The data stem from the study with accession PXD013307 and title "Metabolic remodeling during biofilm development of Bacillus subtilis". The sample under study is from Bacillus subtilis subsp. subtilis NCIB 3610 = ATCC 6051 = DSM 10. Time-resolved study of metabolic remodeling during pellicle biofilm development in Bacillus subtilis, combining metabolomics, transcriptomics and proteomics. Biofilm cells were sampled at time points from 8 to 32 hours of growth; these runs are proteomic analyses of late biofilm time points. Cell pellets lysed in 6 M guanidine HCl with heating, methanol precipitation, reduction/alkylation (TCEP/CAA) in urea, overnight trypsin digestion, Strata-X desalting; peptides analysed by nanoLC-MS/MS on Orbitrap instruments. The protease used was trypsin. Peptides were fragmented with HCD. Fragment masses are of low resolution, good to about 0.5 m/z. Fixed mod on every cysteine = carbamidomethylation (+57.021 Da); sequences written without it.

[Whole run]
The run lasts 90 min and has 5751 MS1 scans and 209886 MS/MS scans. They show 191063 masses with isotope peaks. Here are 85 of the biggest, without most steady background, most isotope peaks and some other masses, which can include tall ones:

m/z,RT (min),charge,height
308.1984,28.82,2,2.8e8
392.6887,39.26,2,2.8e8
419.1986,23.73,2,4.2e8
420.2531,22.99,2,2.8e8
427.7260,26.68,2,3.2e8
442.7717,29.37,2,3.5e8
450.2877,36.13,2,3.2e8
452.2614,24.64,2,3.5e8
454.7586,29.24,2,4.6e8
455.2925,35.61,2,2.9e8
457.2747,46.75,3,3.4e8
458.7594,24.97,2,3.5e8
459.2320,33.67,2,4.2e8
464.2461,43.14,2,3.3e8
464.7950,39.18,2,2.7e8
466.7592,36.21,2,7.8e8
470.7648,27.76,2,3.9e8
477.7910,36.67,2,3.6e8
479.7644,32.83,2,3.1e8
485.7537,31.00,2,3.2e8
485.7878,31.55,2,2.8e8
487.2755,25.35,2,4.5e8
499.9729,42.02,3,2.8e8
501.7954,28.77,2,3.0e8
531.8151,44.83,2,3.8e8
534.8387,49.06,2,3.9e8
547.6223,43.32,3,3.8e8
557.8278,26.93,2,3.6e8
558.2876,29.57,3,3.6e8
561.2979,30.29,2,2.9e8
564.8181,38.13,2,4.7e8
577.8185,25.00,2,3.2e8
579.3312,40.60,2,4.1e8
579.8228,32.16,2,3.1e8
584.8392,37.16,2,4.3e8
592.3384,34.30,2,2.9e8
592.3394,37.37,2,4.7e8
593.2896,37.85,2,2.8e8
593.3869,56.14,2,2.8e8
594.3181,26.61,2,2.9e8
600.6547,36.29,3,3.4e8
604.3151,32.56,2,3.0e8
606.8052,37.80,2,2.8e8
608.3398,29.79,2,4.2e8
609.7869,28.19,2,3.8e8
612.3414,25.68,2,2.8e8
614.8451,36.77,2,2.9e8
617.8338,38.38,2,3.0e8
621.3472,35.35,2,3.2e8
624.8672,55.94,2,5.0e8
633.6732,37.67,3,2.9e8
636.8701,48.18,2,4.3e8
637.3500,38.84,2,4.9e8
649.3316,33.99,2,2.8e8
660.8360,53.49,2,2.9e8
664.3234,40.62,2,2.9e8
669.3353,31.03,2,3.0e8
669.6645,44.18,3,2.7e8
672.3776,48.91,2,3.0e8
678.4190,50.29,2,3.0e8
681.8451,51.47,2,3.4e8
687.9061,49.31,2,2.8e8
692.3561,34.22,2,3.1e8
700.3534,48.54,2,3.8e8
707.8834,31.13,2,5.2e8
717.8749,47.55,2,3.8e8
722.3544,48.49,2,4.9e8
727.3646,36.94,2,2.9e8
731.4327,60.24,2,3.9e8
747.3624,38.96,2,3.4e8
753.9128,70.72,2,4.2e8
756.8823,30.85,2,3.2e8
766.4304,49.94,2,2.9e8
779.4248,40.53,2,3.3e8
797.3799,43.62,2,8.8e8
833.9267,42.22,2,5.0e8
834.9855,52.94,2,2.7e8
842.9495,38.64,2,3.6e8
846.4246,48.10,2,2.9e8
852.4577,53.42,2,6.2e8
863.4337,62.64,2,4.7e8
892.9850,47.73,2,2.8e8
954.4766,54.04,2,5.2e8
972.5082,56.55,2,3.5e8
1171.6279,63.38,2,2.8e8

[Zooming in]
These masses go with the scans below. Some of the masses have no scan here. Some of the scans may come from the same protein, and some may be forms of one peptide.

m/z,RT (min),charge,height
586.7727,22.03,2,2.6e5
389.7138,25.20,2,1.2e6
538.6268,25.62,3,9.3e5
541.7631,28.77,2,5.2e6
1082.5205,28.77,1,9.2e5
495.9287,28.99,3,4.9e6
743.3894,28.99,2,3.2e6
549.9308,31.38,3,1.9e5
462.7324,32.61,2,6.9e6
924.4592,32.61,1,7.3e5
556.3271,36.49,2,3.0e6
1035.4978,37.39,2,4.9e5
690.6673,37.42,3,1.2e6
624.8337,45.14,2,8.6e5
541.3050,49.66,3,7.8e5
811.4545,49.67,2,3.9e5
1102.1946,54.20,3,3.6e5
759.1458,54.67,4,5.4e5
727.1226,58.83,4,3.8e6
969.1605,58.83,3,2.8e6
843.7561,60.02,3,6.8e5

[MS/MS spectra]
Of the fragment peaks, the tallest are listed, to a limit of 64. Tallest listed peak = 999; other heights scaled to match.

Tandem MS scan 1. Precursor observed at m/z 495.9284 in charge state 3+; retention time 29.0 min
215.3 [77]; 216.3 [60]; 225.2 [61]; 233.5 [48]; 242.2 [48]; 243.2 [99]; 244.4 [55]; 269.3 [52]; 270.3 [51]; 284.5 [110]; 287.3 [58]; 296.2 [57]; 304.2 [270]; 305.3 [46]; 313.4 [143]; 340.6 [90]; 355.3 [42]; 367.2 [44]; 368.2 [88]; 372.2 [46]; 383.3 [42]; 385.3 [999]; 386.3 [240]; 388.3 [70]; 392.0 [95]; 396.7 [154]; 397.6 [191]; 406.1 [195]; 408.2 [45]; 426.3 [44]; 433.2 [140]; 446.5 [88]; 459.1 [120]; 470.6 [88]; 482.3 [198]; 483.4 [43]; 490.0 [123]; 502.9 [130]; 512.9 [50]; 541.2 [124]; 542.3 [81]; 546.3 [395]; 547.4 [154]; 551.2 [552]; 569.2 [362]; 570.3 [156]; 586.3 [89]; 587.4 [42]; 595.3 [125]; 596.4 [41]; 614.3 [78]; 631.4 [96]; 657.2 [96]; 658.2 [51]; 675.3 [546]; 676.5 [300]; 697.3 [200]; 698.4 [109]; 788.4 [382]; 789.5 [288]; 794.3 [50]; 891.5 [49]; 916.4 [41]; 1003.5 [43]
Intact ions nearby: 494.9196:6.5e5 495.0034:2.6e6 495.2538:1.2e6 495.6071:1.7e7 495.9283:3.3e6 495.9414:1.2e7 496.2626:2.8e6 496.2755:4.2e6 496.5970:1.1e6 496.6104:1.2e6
Marked peaks: 388.3 (y3 +QLK); 631.4 (y5 +QD); 794.3 (y6 +Y); 397.6 (y6^2+); 891.5 (y7 +P); 446.5 (y7^2+); 502.9 (y8^2+ +I); 482.3 (b5); 595.3 (b6 +I); 490.0 (parent-18^3+); 483.4 (b5 iso1); 596.4 (b6 iso1)
Ranking:
- SSVHAIPYQDQLK 90%
Protein: Uncharacterized protein YphF (yphF, P39911)

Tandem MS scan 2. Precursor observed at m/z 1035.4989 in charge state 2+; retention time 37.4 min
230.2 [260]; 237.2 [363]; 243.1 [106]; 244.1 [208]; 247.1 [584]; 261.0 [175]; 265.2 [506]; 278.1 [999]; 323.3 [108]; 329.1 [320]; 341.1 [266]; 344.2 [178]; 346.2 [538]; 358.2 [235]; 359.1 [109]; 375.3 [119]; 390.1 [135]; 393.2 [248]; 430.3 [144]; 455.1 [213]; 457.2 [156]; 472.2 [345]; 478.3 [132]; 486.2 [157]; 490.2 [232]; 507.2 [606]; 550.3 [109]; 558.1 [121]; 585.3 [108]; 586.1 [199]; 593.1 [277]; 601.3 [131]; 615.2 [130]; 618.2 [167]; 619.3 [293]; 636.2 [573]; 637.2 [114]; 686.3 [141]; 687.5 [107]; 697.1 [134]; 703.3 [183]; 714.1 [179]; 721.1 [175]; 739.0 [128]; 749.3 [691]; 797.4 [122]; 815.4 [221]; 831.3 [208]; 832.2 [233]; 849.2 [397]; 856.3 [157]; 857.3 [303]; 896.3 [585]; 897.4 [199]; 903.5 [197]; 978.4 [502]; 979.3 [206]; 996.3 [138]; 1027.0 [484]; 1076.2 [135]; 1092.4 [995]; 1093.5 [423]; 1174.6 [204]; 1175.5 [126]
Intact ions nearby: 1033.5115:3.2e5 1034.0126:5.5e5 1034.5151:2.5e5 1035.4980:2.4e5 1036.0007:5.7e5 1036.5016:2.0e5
Marked peaks: 278.1 (y2 +MK); 393.2 (y3 +D); 507.2 (y4 +N); 636.2 (y5 +E); 749.3 (y6 +L); 896.3 (y7 +F); 1092.4 (y9 +PV); 903.5 (y15^2+); 265.2 (b2 +YT); 478.3 (b4 +VN); 593.1 (b5 +D); 849.2 (b7 +KQ); 978.4 (b8 +E); 1174.6 (b10 +PV); 261.0 (y2-17); 490.2 (y4-17); 618.2 (y5-18); 247.1 (b2-18); 346.2 (b3-18); 703.3 (b6-18); 831.3 (b7-18); 237.2 (a2); 637.2 (y5 iso1); 897.4 (y7 iso1); 979.3 (b8 iso1); 1093.5 (y9 iso1); 1175.5 (b10 iso1)
Ranking:
- YTVNDKQEPVFLENDMK 99%
Protein: Uncharacterized protein YphF (yphF, P39911)

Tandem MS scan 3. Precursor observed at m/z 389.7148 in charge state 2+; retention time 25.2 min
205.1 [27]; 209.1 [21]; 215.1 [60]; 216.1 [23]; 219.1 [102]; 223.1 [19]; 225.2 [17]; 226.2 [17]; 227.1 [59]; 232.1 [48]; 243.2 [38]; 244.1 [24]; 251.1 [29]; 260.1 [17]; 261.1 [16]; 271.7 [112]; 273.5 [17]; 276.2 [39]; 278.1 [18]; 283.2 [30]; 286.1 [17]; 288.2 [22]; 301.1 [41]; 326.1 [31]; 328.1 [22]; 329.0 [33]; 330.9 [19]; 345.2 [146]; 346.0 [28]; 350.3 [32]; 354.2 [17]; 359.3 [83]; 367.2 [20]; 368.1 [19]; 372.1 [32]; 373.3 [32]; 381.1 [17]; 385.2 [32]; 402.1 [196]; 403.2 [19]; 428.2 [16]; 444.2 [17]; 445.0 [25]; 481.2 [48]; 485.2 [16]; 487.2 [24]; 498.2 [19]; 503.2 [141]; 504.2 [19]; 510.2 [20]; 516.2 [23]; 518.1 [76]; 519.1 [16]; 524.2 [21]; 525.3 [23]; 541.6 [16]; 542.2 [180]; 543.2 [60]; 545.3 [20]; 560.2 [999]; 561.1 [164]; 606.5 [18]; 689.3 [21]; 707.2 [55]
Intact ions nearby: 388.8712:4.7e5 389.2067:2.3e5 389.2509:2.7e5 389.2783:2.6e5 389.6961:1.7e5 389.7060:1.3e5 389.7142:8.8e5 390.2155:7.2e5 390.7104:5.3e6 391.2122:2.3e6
Marked peaks: 232.1 (y2 +GR); 345.2 (y3 +I); 402.1 (y4 +G); 503.2 (y5 +T); 560.2 (y6 +G); 707.2 (y7 +F); 219.1 (b2 +AF); 276.2 (b3 +G); 215.1 (y2-17); 328.1 (y3-17); 385.2 (y4-17); 542.2 (y6-18); 271.7 (y6-18^2+); 689.3 (y7-18); 359.3 (b4-18); 403.2 (y4 iso1); 504.2 (y5 iso1); 561.1 (y6 iso1)
Ranking:
- AFGTGIGR 99%
Protein: Holo-[acyl-carrier-protein] synthase (acpS, P96618)

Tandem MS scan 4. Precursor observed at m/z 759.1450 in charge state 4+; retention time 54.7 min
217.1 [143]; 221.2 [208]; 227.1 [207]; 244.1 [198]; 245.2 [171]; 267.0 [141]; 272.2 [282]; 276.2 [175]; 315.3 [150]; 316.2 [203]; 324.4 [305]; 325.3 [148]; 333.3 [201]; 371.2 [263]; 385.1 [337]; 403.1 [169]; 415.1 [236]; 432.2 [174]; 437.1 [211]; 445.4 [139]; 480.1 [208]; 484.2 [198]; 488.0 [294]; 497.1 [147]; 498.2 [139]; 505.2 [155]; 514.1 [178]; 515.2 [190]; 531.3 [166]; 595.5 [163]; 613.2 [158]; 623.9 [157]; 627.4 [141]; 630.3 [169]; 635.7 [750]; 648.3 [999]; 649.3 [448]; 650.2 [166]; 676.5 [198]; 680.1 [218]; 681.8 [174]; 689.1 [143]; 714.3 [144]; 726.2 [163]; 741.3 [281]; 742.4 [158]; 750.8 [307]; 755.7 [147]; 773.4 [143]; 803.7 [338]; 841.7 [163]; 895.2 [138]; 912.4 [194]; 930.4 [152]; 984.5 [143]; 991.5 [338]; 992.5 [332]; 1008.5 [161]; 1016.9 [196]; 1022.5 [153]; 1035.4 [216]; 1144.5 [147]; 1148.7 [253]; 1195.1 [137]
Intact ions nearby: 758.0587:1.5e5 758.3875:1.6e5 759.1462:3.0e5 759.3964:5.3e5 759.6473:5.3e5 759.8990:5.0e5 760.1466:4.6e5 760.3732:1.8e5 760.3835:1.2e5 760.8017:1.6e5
Marked peaks: 333.3 (y3 +SVK); 480.1 (y4 +F); 276.2 (y5^2+ +A); 648.3 (y6 +P); 991.5 (y9 +PFV); 773.4 (y13^2+); 635.7 (y16^3+ +DMI); 1016.9 (y17^2+ +Q); 505.2 (b4); 445.4 (b8^2+); 689.1 (b12^2+); 630.3 (y6-18); 984.5 (b9-18); 649.3 (y6 iso1)
Ranking:
- KTFKPGTEIQDMIWHETPFVPAFSVK 99%
Protein: Uncharacterized protein YphF (yphF, P39911)

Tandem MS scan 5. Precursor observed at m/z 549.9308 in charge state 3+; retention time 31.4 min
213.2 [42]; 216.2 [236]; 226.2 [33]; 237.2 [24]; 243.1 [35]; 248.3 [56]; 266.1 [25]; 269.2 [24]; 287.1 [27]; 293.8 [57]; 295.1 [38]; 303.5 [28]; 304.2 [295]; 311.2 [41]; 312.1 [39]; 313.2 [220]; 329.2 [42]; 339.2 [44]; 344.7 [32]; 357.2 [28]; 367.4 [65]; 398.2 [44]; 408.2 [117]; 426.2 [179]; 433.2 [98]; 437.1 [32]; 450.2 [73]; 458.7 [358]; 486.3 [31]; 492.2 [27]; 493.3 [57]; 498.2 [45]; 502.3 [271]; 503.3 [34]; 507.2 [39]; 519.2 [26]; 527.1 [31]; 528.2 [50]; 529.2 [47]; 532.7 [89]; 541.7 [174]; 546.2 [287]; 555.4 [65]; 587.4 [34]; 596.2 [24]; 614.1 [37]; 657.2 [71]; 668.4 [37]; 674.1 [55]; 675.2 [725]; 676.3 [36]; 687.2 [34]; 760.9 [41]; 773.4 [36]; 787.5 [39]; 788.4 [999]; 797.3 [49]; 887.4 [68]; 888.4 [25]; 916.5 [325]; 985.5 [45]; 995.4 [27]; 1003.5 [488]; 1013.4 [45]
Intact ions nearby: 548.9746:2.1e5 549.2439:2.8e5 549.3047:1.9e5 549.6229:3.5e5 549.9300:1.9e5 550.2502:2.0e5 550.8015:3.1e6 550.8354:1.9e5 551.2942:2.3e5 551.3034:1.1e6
Marked peaks: no assignments
Ranking: unassigned

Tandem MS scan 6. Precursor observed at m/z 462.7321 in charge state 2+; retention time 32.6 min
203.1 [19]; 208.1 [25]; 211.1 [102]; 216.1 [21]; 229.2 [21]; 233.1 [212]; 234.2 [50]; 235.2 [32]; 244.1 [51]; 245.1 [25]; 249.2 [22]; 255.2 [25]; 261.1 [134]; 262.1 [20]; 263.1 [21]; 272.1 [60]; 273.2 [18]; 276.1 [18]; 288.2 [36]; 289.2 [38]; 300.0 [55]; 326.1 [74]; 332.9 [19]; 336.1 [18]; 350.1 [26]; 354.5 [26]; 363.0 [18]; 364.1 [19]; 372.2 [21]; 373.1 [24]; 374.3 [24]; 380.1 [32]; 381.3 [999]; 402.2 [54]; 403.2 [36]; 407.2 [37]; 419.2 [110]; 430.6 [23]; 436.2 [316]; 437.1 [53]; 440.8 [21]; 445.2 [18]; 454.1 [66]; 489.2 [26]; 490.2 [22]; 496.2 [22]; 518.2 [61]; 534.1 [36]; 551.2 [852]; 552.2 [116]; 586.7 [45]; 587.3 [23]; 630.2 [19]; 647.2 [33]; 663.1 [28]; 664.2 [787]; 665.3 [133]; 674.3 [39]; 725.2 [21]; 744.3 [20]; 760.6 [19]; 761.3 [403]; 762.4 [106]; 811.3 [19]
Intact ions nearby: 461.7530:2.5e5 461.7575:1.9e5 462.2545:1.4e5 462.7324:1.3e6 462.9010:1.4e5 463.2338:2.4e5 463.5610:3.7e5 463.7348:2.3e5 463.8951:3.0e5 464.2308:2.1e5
Marked peaks: 289.2 (y2 +NR); 436.2 (y3 +F); 551.2 (y4 +D); 664.2 (y5 +I); 761.3 (y6 +P); 381.3 (y6^2+); 261.1 (b2 +YP); 489.2 (b4 +ID); 272.1 (y2-17); 419.2 (y3-17); 647.2 (y5-17); 744.3 (y6-17); 233.1 (a2); 437.1 (y3 iso1); 552.2 (y4 iso1); 665.3 (y5 iso1); 762.4 (y6 iso1)
Ranking:
- YPIDFNR 99%
Protein: Uncharacterized protein YphF (yphF, P39911)

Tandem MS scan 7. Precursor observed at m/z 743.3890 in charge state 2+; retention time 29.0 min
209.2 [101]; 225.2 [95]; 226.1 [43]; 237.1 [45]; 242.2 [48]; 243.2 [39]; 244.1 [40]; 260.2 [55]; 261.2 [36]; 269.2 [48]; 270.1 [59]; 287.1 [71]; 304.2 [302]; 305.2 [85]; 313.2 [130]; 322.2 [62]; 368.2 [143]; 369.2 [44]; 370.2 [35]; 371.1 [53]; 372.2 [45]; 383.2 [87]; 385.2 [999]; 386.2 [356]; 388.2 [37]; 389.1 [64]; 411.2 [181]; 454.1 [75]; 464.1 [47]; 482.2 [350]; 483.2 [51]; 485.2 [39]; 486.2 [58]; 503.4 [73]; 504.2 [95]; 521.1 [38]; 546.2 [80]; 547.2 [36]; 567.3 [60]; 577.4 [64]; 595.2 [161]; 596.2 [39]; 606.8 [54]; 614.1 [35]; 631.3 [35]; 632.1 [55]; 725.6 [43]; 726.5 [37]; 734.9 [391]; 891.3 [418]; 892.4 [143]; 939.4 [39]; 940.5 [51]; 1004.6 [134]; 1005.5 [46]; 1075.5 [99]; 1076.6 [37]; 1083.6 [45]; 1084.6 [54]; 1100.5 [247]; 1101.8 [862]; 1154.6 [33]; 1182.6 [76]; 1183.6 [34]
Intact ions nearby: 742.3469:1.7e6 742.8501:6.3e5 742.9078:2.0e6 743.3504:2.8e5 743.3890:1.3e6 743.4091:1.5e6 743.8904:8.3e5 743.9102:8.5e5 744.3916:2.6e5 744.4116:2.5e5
Same neutral mass as scan 1, at another charge and at about the same time. Recurring here: scan 1's b5, b6, y3, y5 and y7.
Marked peaks: 260.2 (y2 +LK); 388.2 (y3 +Q); 503.4 (y4 +D); 631.3 (y5 +Q); 891.3 (y7 +PY); 1004.6 (y8 +I); 1075.5 (y9 +A); 606.8 (y10^2+ +H); 411.2 (b4); 482.2 (b5 +A); 595.2 (b6 +I); 242.2 (y2-18); 371.1 (y3-17); 485.2 (y4-18); 486.2 (y4-17); 464.1 (b5-18); 577.4 (b6-18); 383.2 (a4); 454.1 (a5); 567.3 (a6); 483.2 (b5 iso1); 596.2 (b6 iso1); 892.4 (y7 iso1); 1005.5 (y8 iso1); 1076.6 (y9 iso1)
Ranking:
- SSVHAIPYQDQLK 99%
Protein: Uncharacterized protein YphF (yphF, P39911)

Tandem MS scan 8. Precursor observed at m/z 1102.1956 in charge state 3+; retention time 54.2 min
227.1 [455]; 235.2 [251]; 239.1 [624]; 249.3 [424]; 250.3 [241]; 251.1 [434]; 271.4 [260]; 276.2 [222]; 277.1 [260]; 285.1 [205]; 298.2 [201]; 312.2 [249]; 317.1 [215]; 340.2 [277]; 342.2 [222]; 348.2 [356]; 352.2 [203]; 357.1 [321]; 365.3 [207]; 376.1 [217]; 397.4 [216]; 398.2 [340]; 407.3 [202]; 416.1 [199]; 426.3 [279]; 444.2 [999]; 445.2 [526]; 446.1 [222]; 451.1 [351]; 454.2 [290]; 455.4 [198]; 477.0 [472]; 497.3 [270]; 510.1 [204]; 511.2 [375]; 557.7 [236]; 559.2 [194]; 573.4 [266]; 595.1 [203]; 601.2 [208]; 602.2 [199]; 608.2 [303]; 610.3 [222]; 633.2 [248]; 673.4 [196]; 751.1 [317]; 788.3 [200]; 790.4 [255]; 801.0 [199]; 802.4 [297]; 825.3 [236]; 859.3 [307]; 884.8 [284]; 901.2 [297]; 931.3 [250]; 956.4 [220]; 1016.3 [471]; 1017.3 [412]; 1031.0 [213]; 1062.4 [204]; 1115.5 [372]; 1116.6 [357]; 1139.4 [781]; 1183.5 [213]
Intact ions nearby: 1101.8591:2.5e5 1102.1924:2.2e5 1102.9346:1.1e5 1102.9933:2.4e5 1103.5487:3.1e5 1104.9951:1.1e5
Marked peaks: 444.2 (y4); 559.2 (y5 +D); 673.4 (y6 +N); 802.4 (y7 +E); 901.2 (y8 +V); 451.1 (y8^2+); 1016.3 (y9 +D); 1115.5 (y10 +V); 277.1 (b2 +YI); 348.2 (b3 +A); 477.0 (b4 +E); 859.3 (b8); 426.3 (y4-18)
Ranking:
- YIAEPPSTAFESGGDYQYVLVDVENDPTVK with an M+1 precursor 90%
Protein: Uncharacterized protein YphF (yphF, P39911)

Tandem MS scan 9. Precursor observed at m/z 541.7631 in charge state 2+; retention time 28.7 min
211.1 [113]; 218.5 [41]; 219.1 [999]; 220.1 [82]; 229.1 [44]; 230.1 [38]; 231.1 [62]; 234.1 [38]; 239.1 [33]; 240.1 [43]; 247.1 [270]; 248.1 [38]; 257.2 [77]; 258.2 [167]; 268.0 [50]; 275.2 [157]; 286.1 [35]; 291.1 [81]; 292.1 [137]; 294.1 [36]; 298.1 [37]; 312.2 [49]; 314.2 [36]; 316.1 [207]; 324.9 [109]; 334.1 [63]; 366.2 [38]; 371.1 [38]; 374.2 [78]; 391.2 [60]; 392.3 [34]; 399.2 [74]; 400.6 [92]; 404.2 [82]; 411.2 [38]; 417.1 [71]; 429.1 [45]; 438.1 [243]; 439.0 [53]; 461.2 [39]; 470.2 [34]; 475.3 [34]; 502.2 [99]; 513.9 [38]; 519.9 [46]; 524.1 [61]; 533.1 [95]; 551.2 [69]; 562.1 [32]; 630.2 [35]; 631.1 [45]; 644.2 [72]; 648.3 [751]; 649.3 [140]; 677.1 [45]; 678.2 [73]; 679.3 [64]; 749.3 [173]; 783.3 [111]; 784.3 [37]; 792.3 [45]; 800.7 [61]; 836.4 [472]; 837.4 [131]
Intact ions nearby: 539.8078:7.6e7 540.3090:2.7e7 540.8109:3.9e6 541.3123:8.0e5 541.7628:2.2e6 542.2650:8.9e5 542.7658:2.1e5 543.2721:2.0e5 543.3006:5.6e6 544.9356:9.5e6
Marked peaks: 275.2 (y2 +QK); 438.1 (y3 +Y); 551.2 (y4 +L); 648.3 (y5 +P); 324.9 (y5^2+); 749.3 (y6 +T); 836.4 (y7 +S); 247.1 (b2 +DM); 334.1 (b3 +S); 316.1 (b3-18); 417.1 (b4-18); 219.1 (a2); 439.0 (y3 iso1); 649.3 (y5 iso1); 837.4 (y7 iso1)
Ranking:
- DMSTPLYQK 99%
Protein: Uncharacterized protein YphF (yphF, P39911)

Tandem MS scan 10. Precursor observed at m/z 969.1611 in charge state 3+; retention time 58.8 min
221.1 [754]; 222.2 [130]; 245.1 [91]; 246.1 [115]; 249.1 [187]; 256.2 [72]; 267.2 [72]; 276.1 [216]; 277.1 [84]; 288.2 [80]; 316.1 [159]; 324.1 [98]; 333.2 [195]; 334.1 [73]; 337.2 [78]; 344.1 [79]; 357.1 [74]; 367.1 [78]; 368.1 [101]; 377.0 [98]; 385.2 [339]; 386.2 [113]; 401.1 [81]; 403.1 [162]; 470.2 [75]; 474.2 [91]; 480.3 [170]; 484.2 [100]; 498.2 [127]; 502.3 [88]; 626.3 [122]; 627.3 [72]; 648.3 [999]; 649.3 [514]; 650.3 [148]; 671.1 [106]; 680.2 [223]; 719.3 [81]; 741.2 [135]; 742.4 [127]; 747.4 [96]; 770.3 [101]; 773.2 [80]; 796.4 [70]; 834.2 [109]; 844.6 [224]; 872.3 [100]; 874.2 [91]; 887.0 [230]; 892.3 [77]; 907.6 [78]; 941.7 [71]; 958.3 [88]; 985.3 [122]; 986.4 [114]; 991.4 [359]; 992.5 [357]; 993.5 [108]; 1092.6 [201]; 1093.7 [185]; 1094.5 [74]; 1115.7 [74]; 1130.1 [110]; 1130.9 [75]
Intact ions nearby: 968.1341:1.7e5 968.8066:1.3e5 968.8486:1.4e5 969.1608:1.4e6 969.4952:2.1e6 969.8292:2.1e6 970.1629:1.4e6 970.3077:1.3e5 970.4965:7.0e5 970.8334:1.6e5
Relative to scan 4, this peptide measures about 128.09 Da lighter. The peaks in common include scan 4's y3, y4, y5^2+, y6 and y9.
Marked peaks: 246.1 (y2 +VK); 333.2 (y3 +S); 480.3 (y4 +F); 276.1 (y5^2+ +A); 648.3 (y6 +P); 747.4 (y7 +V); 991.4 (y9 +PF); 1092.6 (y10 +T); 249.1 (b2 +TF); 474.2 (b4 +KP); 907.6 (b15^2+); 958.3 (b16^2+ +T); 316.1 (y3-17); 221.1 (a2); 649.3 (y6 iso1)
Ranking:
- TFKPGTEIQDMIWHETPFVPAFSVK 99%
Protein: Uncharacterized protein YphF (yphF, P39911)

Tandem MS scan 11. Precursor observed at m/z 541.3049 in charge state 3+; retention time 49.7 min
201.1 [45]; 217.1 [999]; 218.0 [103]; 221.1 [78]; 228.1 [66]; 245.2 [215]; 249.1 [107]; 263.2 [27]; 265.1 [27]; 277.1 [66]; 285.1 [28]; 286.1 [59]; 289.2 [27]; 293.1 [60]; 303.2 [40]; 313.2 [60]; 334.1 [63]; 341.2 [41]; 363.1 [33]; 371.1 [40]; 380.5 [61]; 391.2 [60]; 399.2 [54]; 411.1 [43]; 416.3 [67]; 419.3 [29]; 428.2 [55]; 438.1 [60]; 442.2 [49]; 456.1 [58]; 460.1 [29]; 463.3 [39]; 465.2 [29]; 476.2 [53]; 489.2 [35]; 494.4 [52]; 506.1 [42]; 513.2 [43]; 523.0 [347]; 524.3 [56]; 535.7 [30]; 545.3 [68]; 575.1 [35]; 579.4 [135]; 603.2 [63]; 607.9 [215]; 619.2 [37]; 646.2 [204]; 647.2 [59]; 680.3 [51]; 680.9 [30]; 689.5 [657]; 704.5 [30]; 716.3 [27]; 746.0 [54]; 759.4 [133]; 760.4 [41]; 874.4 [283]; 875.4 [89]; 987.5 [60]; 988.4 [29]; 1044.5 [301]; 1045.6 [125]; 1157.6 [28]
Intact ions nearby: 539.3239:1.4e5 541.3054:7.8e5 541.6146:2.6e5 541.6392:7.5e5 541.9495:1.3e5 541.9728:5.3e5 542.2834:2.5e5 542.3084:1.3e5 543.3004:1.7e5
Marked peaks: 303.2 (y2 +KR); 416.3 (y3 +L); 545.3 (y4 +E); 646.2 (y5 +T); 759.4 (y6 +I); 874.4 (y7 +D); 987.5 (y8 +L); 494.4 (y8^2+); 1044.5 (y9 +G); 523.0 (y9^2+); 1157.6 (y10 +I); 579.4 (y10^2+); 607.9 (y11^2+ +G); 689.5 (y12^2+ +Y); 746.0 (y13^2+ +I); 245.2 (b2 +MI); 465.2 (b4 +YG); 285.1 (y2-18); 399.2 (y3-17); 217.1 (a2); 647.2 (y5 iso1); 760.4 (y6 iso1); 875.4 (y7 iso1); 988.4 (y8 iso1); 1045.6 (y9 iso1)
Ranking:
- MIYGIGLDITELKR 99%
Protein: Holo-[acyl-carrier-protein] synthase (acpS, P96618)

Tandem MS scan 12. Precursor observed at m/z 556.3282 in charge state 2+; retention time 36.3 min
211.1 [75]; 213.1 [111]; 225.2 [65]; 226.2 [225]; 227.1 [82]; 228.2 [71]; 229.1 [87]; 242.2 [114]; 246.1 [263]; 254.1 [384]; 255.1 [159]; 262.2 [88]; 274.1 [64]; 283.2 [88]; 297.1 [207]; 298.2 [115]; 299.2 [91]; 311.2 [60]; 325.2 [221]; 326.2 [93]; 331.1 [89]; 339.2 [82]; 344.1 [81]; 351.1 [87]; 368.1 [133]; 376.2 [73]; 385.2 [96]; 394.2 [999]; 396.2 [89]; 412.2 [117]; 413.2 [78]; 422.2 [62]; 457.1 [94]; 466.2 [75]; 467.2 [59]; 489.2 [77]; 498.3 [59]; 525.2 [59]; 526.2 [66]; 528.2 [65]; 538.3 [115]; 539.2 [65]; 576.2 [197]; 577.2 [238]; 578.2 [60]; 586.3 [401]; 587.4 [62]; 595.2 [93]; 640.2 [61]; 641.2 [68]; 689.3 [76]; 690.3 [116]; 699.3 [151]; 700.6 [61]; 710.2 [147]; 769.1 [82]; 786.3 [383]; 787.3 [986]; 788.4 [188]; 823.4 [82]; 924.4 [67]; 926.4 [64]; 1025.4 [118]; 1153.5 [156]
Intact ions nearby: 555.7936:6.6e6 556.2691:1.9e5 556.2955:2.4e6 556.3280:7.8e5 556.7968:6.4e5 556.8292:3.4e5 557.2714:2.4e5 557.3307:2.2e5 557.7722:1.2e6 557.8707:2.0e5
Marked peaks: 376.2 (y3 +QTK); 489.2 (y4 +I); 586.3 (y5 +P); 699.3 (y6 +L); 526.2 (b6); 225.2 (b3-18); 226.2 (b3-17); 283.2 (b4-17); 396.2 (b5-17); 385.2 (a5); 498.3 (a6); 587.4 (y5 iso1)
Ranking:
- ANGGLLPIQTK 90%
Protein: Uncharacterized protein YphF (yphF, P39911)

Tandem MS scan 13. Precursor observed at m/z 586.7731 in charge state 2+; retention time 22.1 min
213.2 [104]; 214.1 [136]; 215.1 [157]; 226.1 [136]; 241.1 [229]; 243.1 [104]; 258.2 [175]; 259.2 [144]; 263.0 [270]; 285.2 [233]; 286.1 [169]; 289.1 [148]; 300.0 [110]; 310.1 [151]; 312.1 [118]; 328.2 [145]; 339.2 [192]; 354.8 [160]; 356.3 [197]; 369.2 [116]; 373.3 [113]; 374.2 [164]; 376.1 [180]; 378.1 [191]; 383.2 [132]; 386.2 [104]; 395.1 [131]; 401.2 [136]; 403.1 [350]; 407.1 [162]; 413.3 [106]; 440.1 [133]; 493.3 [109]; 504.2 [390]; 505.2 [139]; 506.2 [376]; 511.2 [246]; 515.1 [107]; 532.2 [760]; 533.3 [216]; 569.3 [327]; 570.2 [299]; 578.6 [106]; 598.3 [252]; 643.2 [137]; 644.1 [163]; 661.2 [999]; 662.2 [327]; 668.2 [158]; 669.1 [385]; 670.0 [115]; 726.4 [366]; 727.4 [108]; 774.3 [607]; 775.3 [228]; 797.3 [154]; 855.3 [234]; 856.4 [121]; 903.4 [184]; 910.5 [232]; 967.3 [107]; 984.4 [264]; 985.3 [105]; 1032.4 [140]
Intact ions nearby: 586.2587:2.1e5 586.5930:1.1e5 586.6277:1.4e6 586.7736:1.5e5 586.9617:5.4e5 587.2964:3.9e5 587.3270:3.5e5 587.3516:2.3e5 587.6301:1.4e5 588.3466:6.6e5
Marked peaks: 310.1 (y2 +YK); 407.1 (y3 +P); 504.2 (y4 +P); 241.1 (b2 +[-17.0265]-QE); 378.1 (b3 +H); 506.2 (b4 +Q); 213.2 (a2); 505.2 (y4 iso1)
Ranking:
- [-17.0265]-QEHQYPPYK 90%
Protein: Uncharacterized protein YphF (yphF, P39911)

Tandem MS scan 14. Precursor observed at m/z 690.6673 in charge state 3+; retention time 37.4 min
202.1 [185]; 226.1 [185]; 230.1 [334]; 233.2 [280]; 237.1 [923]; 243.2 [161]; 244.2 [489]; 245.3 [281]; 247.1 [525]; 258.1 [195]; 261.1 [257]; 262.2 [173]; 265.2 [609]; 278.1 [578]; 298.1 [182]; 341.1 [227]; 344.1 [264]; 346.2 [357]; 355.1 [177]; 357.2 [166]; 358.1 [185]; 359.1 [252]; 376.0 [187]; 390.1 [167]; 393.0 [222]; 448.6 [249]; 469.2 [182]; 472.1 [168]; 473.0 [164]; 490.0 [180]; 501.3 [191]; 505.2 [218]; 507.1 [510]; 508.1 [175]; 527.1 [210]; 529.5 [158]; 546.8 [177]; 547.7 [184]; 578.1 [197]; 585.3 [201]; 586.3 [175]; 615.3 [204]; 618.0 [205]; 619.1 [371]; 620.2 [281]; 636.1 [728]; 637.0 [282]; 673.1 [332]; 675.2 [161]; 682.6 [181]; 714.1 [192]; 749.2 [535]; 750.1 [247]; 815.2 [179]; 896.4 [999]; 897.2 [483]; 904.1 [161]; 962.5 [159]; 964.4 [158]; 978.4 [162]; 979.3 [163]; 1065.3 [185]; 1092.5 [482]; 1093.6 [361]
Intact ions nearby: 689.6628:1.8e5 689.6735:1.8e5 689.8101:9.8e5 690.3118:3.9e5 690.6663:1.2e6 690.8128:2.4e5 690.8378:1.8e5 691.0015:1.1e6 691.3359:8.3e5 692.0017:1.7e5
The same neutral mass as scan 2, at another charge and at about the same time. Recurring here: scan 2's b8, y2, y3, y4, y5, y6, y7 and y9.
Marked peaks: 278.1 (y2 +MK); 393.0 (y3 +D); 507.1 (y4 +N); 636.1 (y5 +E); 749.2 (y6 +L); 896.4 (y7 +F); 1092.5 (y9 +PV); 546.8 (y9^2+); 675.2 (y11^2+ +QE); 265.2 (b2 +YT); 978.4 (b8); 962.5 (b16^2+); 261.1 (y2-17); 247.1 (b2-18); 346.2 (b3-18); 237.1 (a2); 508.1 (y4 iso1); 637.0 (y5 iso1); 750.1 (y6 iso1); 897.2 (y7 iso1); 1093.6 (y9 iso1)
Ranking:
- YTVNDKQEPVFLENDMK 99%
Protein: Uncharacterized protein YphF (yphF, P39911)

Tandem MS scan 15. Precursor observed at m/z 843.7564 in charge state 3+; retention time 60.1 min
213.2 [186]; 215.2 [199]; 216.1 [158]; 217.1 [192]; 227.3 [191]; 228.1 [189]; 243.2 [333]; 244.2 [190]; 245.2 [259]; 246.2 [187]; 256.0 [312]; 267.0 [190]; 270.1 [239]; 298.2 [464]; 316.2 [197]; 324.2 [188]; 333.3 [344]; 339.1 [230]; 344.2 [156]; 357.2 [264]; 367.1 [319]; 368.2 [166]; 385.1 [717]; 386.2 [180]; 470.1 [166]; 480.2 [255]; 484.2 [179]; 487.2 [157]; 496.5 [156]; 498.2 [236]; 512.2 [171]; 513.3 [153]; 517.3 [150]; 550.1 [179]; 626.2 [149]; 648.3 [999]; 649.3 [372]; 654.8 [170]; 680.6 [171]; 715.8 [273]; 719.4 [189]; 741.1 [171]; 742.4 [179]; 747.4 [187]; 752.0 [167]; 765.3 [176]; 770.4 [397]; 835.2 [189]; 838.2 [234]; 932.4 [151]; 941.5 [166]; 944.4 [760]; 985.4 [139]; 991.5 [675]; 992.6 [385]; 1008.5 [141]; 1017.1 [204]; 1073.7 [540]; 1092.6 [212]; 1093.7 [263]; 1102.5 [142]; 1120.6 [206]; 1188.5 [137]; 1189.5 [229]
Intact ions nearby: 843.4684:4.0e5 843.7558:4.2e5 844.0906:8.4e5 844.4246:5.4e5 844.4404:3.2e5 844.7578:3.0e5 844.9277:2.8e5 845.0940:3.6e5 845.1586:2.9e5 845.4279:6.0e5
Against scan 10, the neutral mass is about 376.21 Da lighter. The peaks in common include that scan's y3, y6, y7, y9 and y10. Shifted by that mass, divided by the ion's charge: that scan's b15^2+ to 719.4 (b12^2+ here).
Marked peaks: 333.3 (y3 +SVK); 648.3 (y6 +PAF); 747.4 (y7 +V); 991.5 (y9 +PF); 496.5 (y9^2+); 1092.6 (y10 +T); 1188.5 (y20^2+); 256.0 (b3 +PGT); 385.1 (b4 +E); 498.2 (b5 +I); 626.2 (b6 +Q); 985.4 (b9 +DMI); 654.8 (b11^2+ +WH); 719.4 (b12^2+ +E); 941.5 (b16^2+); 316.2 (y3-17); 367.1 (b4-18); 932.4 (b16-18^2+); 357.2 (a4); 480.2 (y4 or b5-18); 386.2 (b4 iso1); 649.3 (y6 iso1); 992.6 (y9 iso1)
Ranking:
- PGTEIQDMIWHETPFVPAFSVK 99%
Protein: Uncharacterized protein YphF (yphF, P39911)

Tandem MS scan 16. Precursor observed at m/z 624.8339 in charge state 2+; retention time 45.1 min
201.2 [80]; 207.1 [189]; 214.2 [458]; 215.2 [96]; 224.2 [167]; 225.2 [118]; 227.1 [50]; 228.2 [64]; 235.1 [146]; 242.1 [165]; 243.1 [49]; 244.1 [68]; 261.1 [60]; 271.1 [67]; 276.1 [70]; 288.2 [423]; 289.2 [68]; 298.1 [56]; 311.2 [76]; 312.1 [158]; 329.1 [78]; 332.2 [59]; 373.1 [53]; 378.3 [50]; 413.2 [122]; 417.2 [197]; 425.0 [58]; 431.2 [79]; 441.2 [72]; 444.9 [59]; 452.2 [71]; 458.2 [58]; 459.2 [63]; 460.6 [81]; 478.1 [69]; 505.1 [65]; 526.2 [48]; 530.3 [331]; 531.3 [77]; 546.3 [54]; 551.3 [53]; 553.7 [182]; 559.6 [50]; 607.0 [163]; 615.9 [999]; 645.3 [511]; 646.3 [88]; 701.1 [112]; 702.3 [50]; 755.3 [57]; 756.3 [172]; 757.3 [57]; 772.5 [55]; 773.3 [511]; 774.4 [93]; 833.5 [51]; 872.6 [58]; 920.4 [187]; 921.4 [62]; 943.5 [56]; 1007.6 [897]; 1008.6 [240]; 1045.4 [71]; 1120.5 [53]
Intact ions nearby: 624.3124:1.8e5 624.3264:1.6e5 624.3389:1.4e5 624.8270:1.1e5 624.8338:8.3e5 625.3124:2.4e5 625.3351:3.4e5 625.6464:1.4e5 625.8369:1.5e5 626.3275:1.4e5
Marked peaks: 288.2 (y2 +IR); 417.2 (y3 +E); 530.3 (y4 +I); 645.3 (y5 +D); 773.3 (y6 +Q); 920.4 (y7 +F); 460.6 (y7^2+); 1007.6 (y8 +S); 1120.5 (y9 +L); 242.1 (b2 +QL); 329.1 (b3 +S); 271.1 (y2-17); 755.3 (y6-18); 756.3 (y6-17); 224.2 (b2-18); 311.2 (b3-18); 312.1 (b3-17); 458.2 (b4-18); 459.2 (b4-17); 943.5 (b8-18); 214.2 (a2); 615.9 (parent-18^2+); 531.3 (y4 iso1); 646.3 (y5 iso1); 757.3 (y6-17 iso1); 774.4 (y6 iso1); 921.4 (y7 iso1); 1008.6 (y8 iso1)
Ranking:
- QLSFQDIEIR 99%
Protein: Holo-[acyl-carrier-protein] synthase (acpS, P96618)

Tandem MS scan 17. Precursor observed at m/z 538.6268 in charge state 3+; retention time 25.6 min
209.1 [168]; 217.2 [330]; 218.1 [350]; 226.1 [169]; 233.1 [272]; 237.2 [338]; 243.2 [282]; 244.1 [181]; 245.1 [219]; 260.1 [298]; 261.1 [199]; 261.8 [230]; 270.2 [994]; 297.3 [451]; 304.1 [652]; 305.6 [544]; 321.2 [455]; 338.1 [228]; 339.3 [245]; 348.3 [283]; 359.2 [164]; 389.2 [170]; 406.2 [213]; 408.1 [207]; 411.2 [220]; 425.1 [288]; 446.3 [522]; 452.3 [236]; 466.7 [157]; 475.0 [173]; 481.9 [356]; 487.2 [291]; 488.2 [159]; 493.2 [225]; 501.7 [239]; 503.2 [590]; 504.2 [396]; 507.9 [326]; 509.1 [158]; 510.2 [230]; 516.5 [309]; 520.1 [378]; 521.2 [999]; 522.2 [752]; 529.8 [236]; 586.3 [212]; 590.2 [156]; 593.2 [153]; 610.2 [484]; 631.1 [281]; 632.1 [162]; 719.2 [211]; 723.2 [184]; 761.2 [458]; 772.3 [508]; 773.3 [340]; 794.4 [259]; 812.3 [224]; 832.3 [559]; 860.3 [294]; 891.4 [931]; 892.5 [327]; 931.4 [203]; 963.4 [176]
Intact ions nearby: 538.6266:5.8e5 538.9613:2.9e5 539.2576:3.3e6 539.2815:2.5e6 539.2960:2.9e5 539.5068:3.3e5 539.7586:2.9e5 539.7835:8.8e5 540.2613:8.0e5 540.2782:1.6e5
Compared with scan 7, the neutral mass is about 128.10 Da heavier. Shared peaks include scan 7's y2, y4, y5 and y7. Moved by the same mass: that scan's b5 to 610.2 (b6 here), b6 to 723.2 (b7 here).
Marked peaks: 260.1 (y2 +LK); 503.2 (y4 +DQ); 631.1 (y5 +Q); 794.4 (y6 +Y); 891.4 (y7 +P); 446.3 (y7^2+); 270.2 (b5^2+); 610.2 (b6 +A); 305.6 (b6^2+); 723.2 (b7 +I); 411.2 (b8^2+ +P); 521.2 (b5-18); 593.2 (b6-17); 892.5 (y7 iso1)
Ranking:
- KSSVHAIPYQDQLK 99%
Protein: Uncharacterized protein YphF (yphF, P39911)

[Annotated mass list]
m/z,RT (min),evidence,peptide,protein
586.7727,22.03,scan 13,[-17.0265]-QEHQYPPYK,yphF
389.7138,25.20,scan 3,AFGTGIGR,acpS
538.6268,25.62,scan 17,KSSVHAIPYQDQLK,yphF
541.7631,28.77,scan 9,DMSTPLYQK,yphF
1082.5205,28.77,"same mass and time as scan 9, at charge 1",DMSTPLYQK,yphF
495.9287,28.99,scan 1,SSVHAIPYQDQLK,yphF
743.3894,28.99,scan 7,SSVHAIPYQDQLK,yphF
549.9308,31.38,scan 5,no label,-
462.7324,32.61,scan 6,YPIDFNR,yphF
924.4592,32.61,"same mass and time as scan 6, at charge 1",YPIDFNR,yphF
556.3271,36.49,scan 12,ANGGLLPIQTK,yphF
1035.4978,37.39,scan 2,YTVNDKQEPVFLENDMK,yphF
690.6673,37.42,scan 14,YTVNDKQEPVFLENDMK,yphF
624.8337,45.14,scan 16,QLSFQDIEIR,acpS
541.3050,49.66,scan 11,MIYGIGLDITELKR,acpS
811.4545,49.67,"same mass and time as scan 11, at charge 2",MIYGIGLDITELKR,acpS
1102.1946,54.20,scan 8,YIAEPPSTAFESGGDYQYVLVDVENDPTVK with an M+1 precursor,yphF
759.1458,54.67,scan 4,KTFKPGTEIQDMIWHETPFVPAFSVK,yphF
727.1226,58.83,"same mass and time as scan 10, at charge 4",TFKPGTEIQDMIWHETPFVPAFSVK,yphF
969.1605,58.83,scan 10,TFKPGTEIQDMIWHETPFVPAFSVK,yphF
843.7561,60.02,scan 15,PGTEIQDMIWHETPFVPAFSVK,yphF

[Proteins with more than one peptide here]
- Scans 1, 2, 4, 6, 7, 8, 9, 10, 12, 13, 14, 15 and 17: 11 peptides of Uncharacterized protein YphF (yphF, P39911). These scans cover residues 26-39, 51-77, 82-111, 133-141 and 200-242 of its 244 residues.
- Scans 3, 11 and 16: 3 peptides of Holo-[acyl-carrier-protein] synthase (acpS, P96618). These scans cover residues 1-14 and 63-80 of its 121 residues.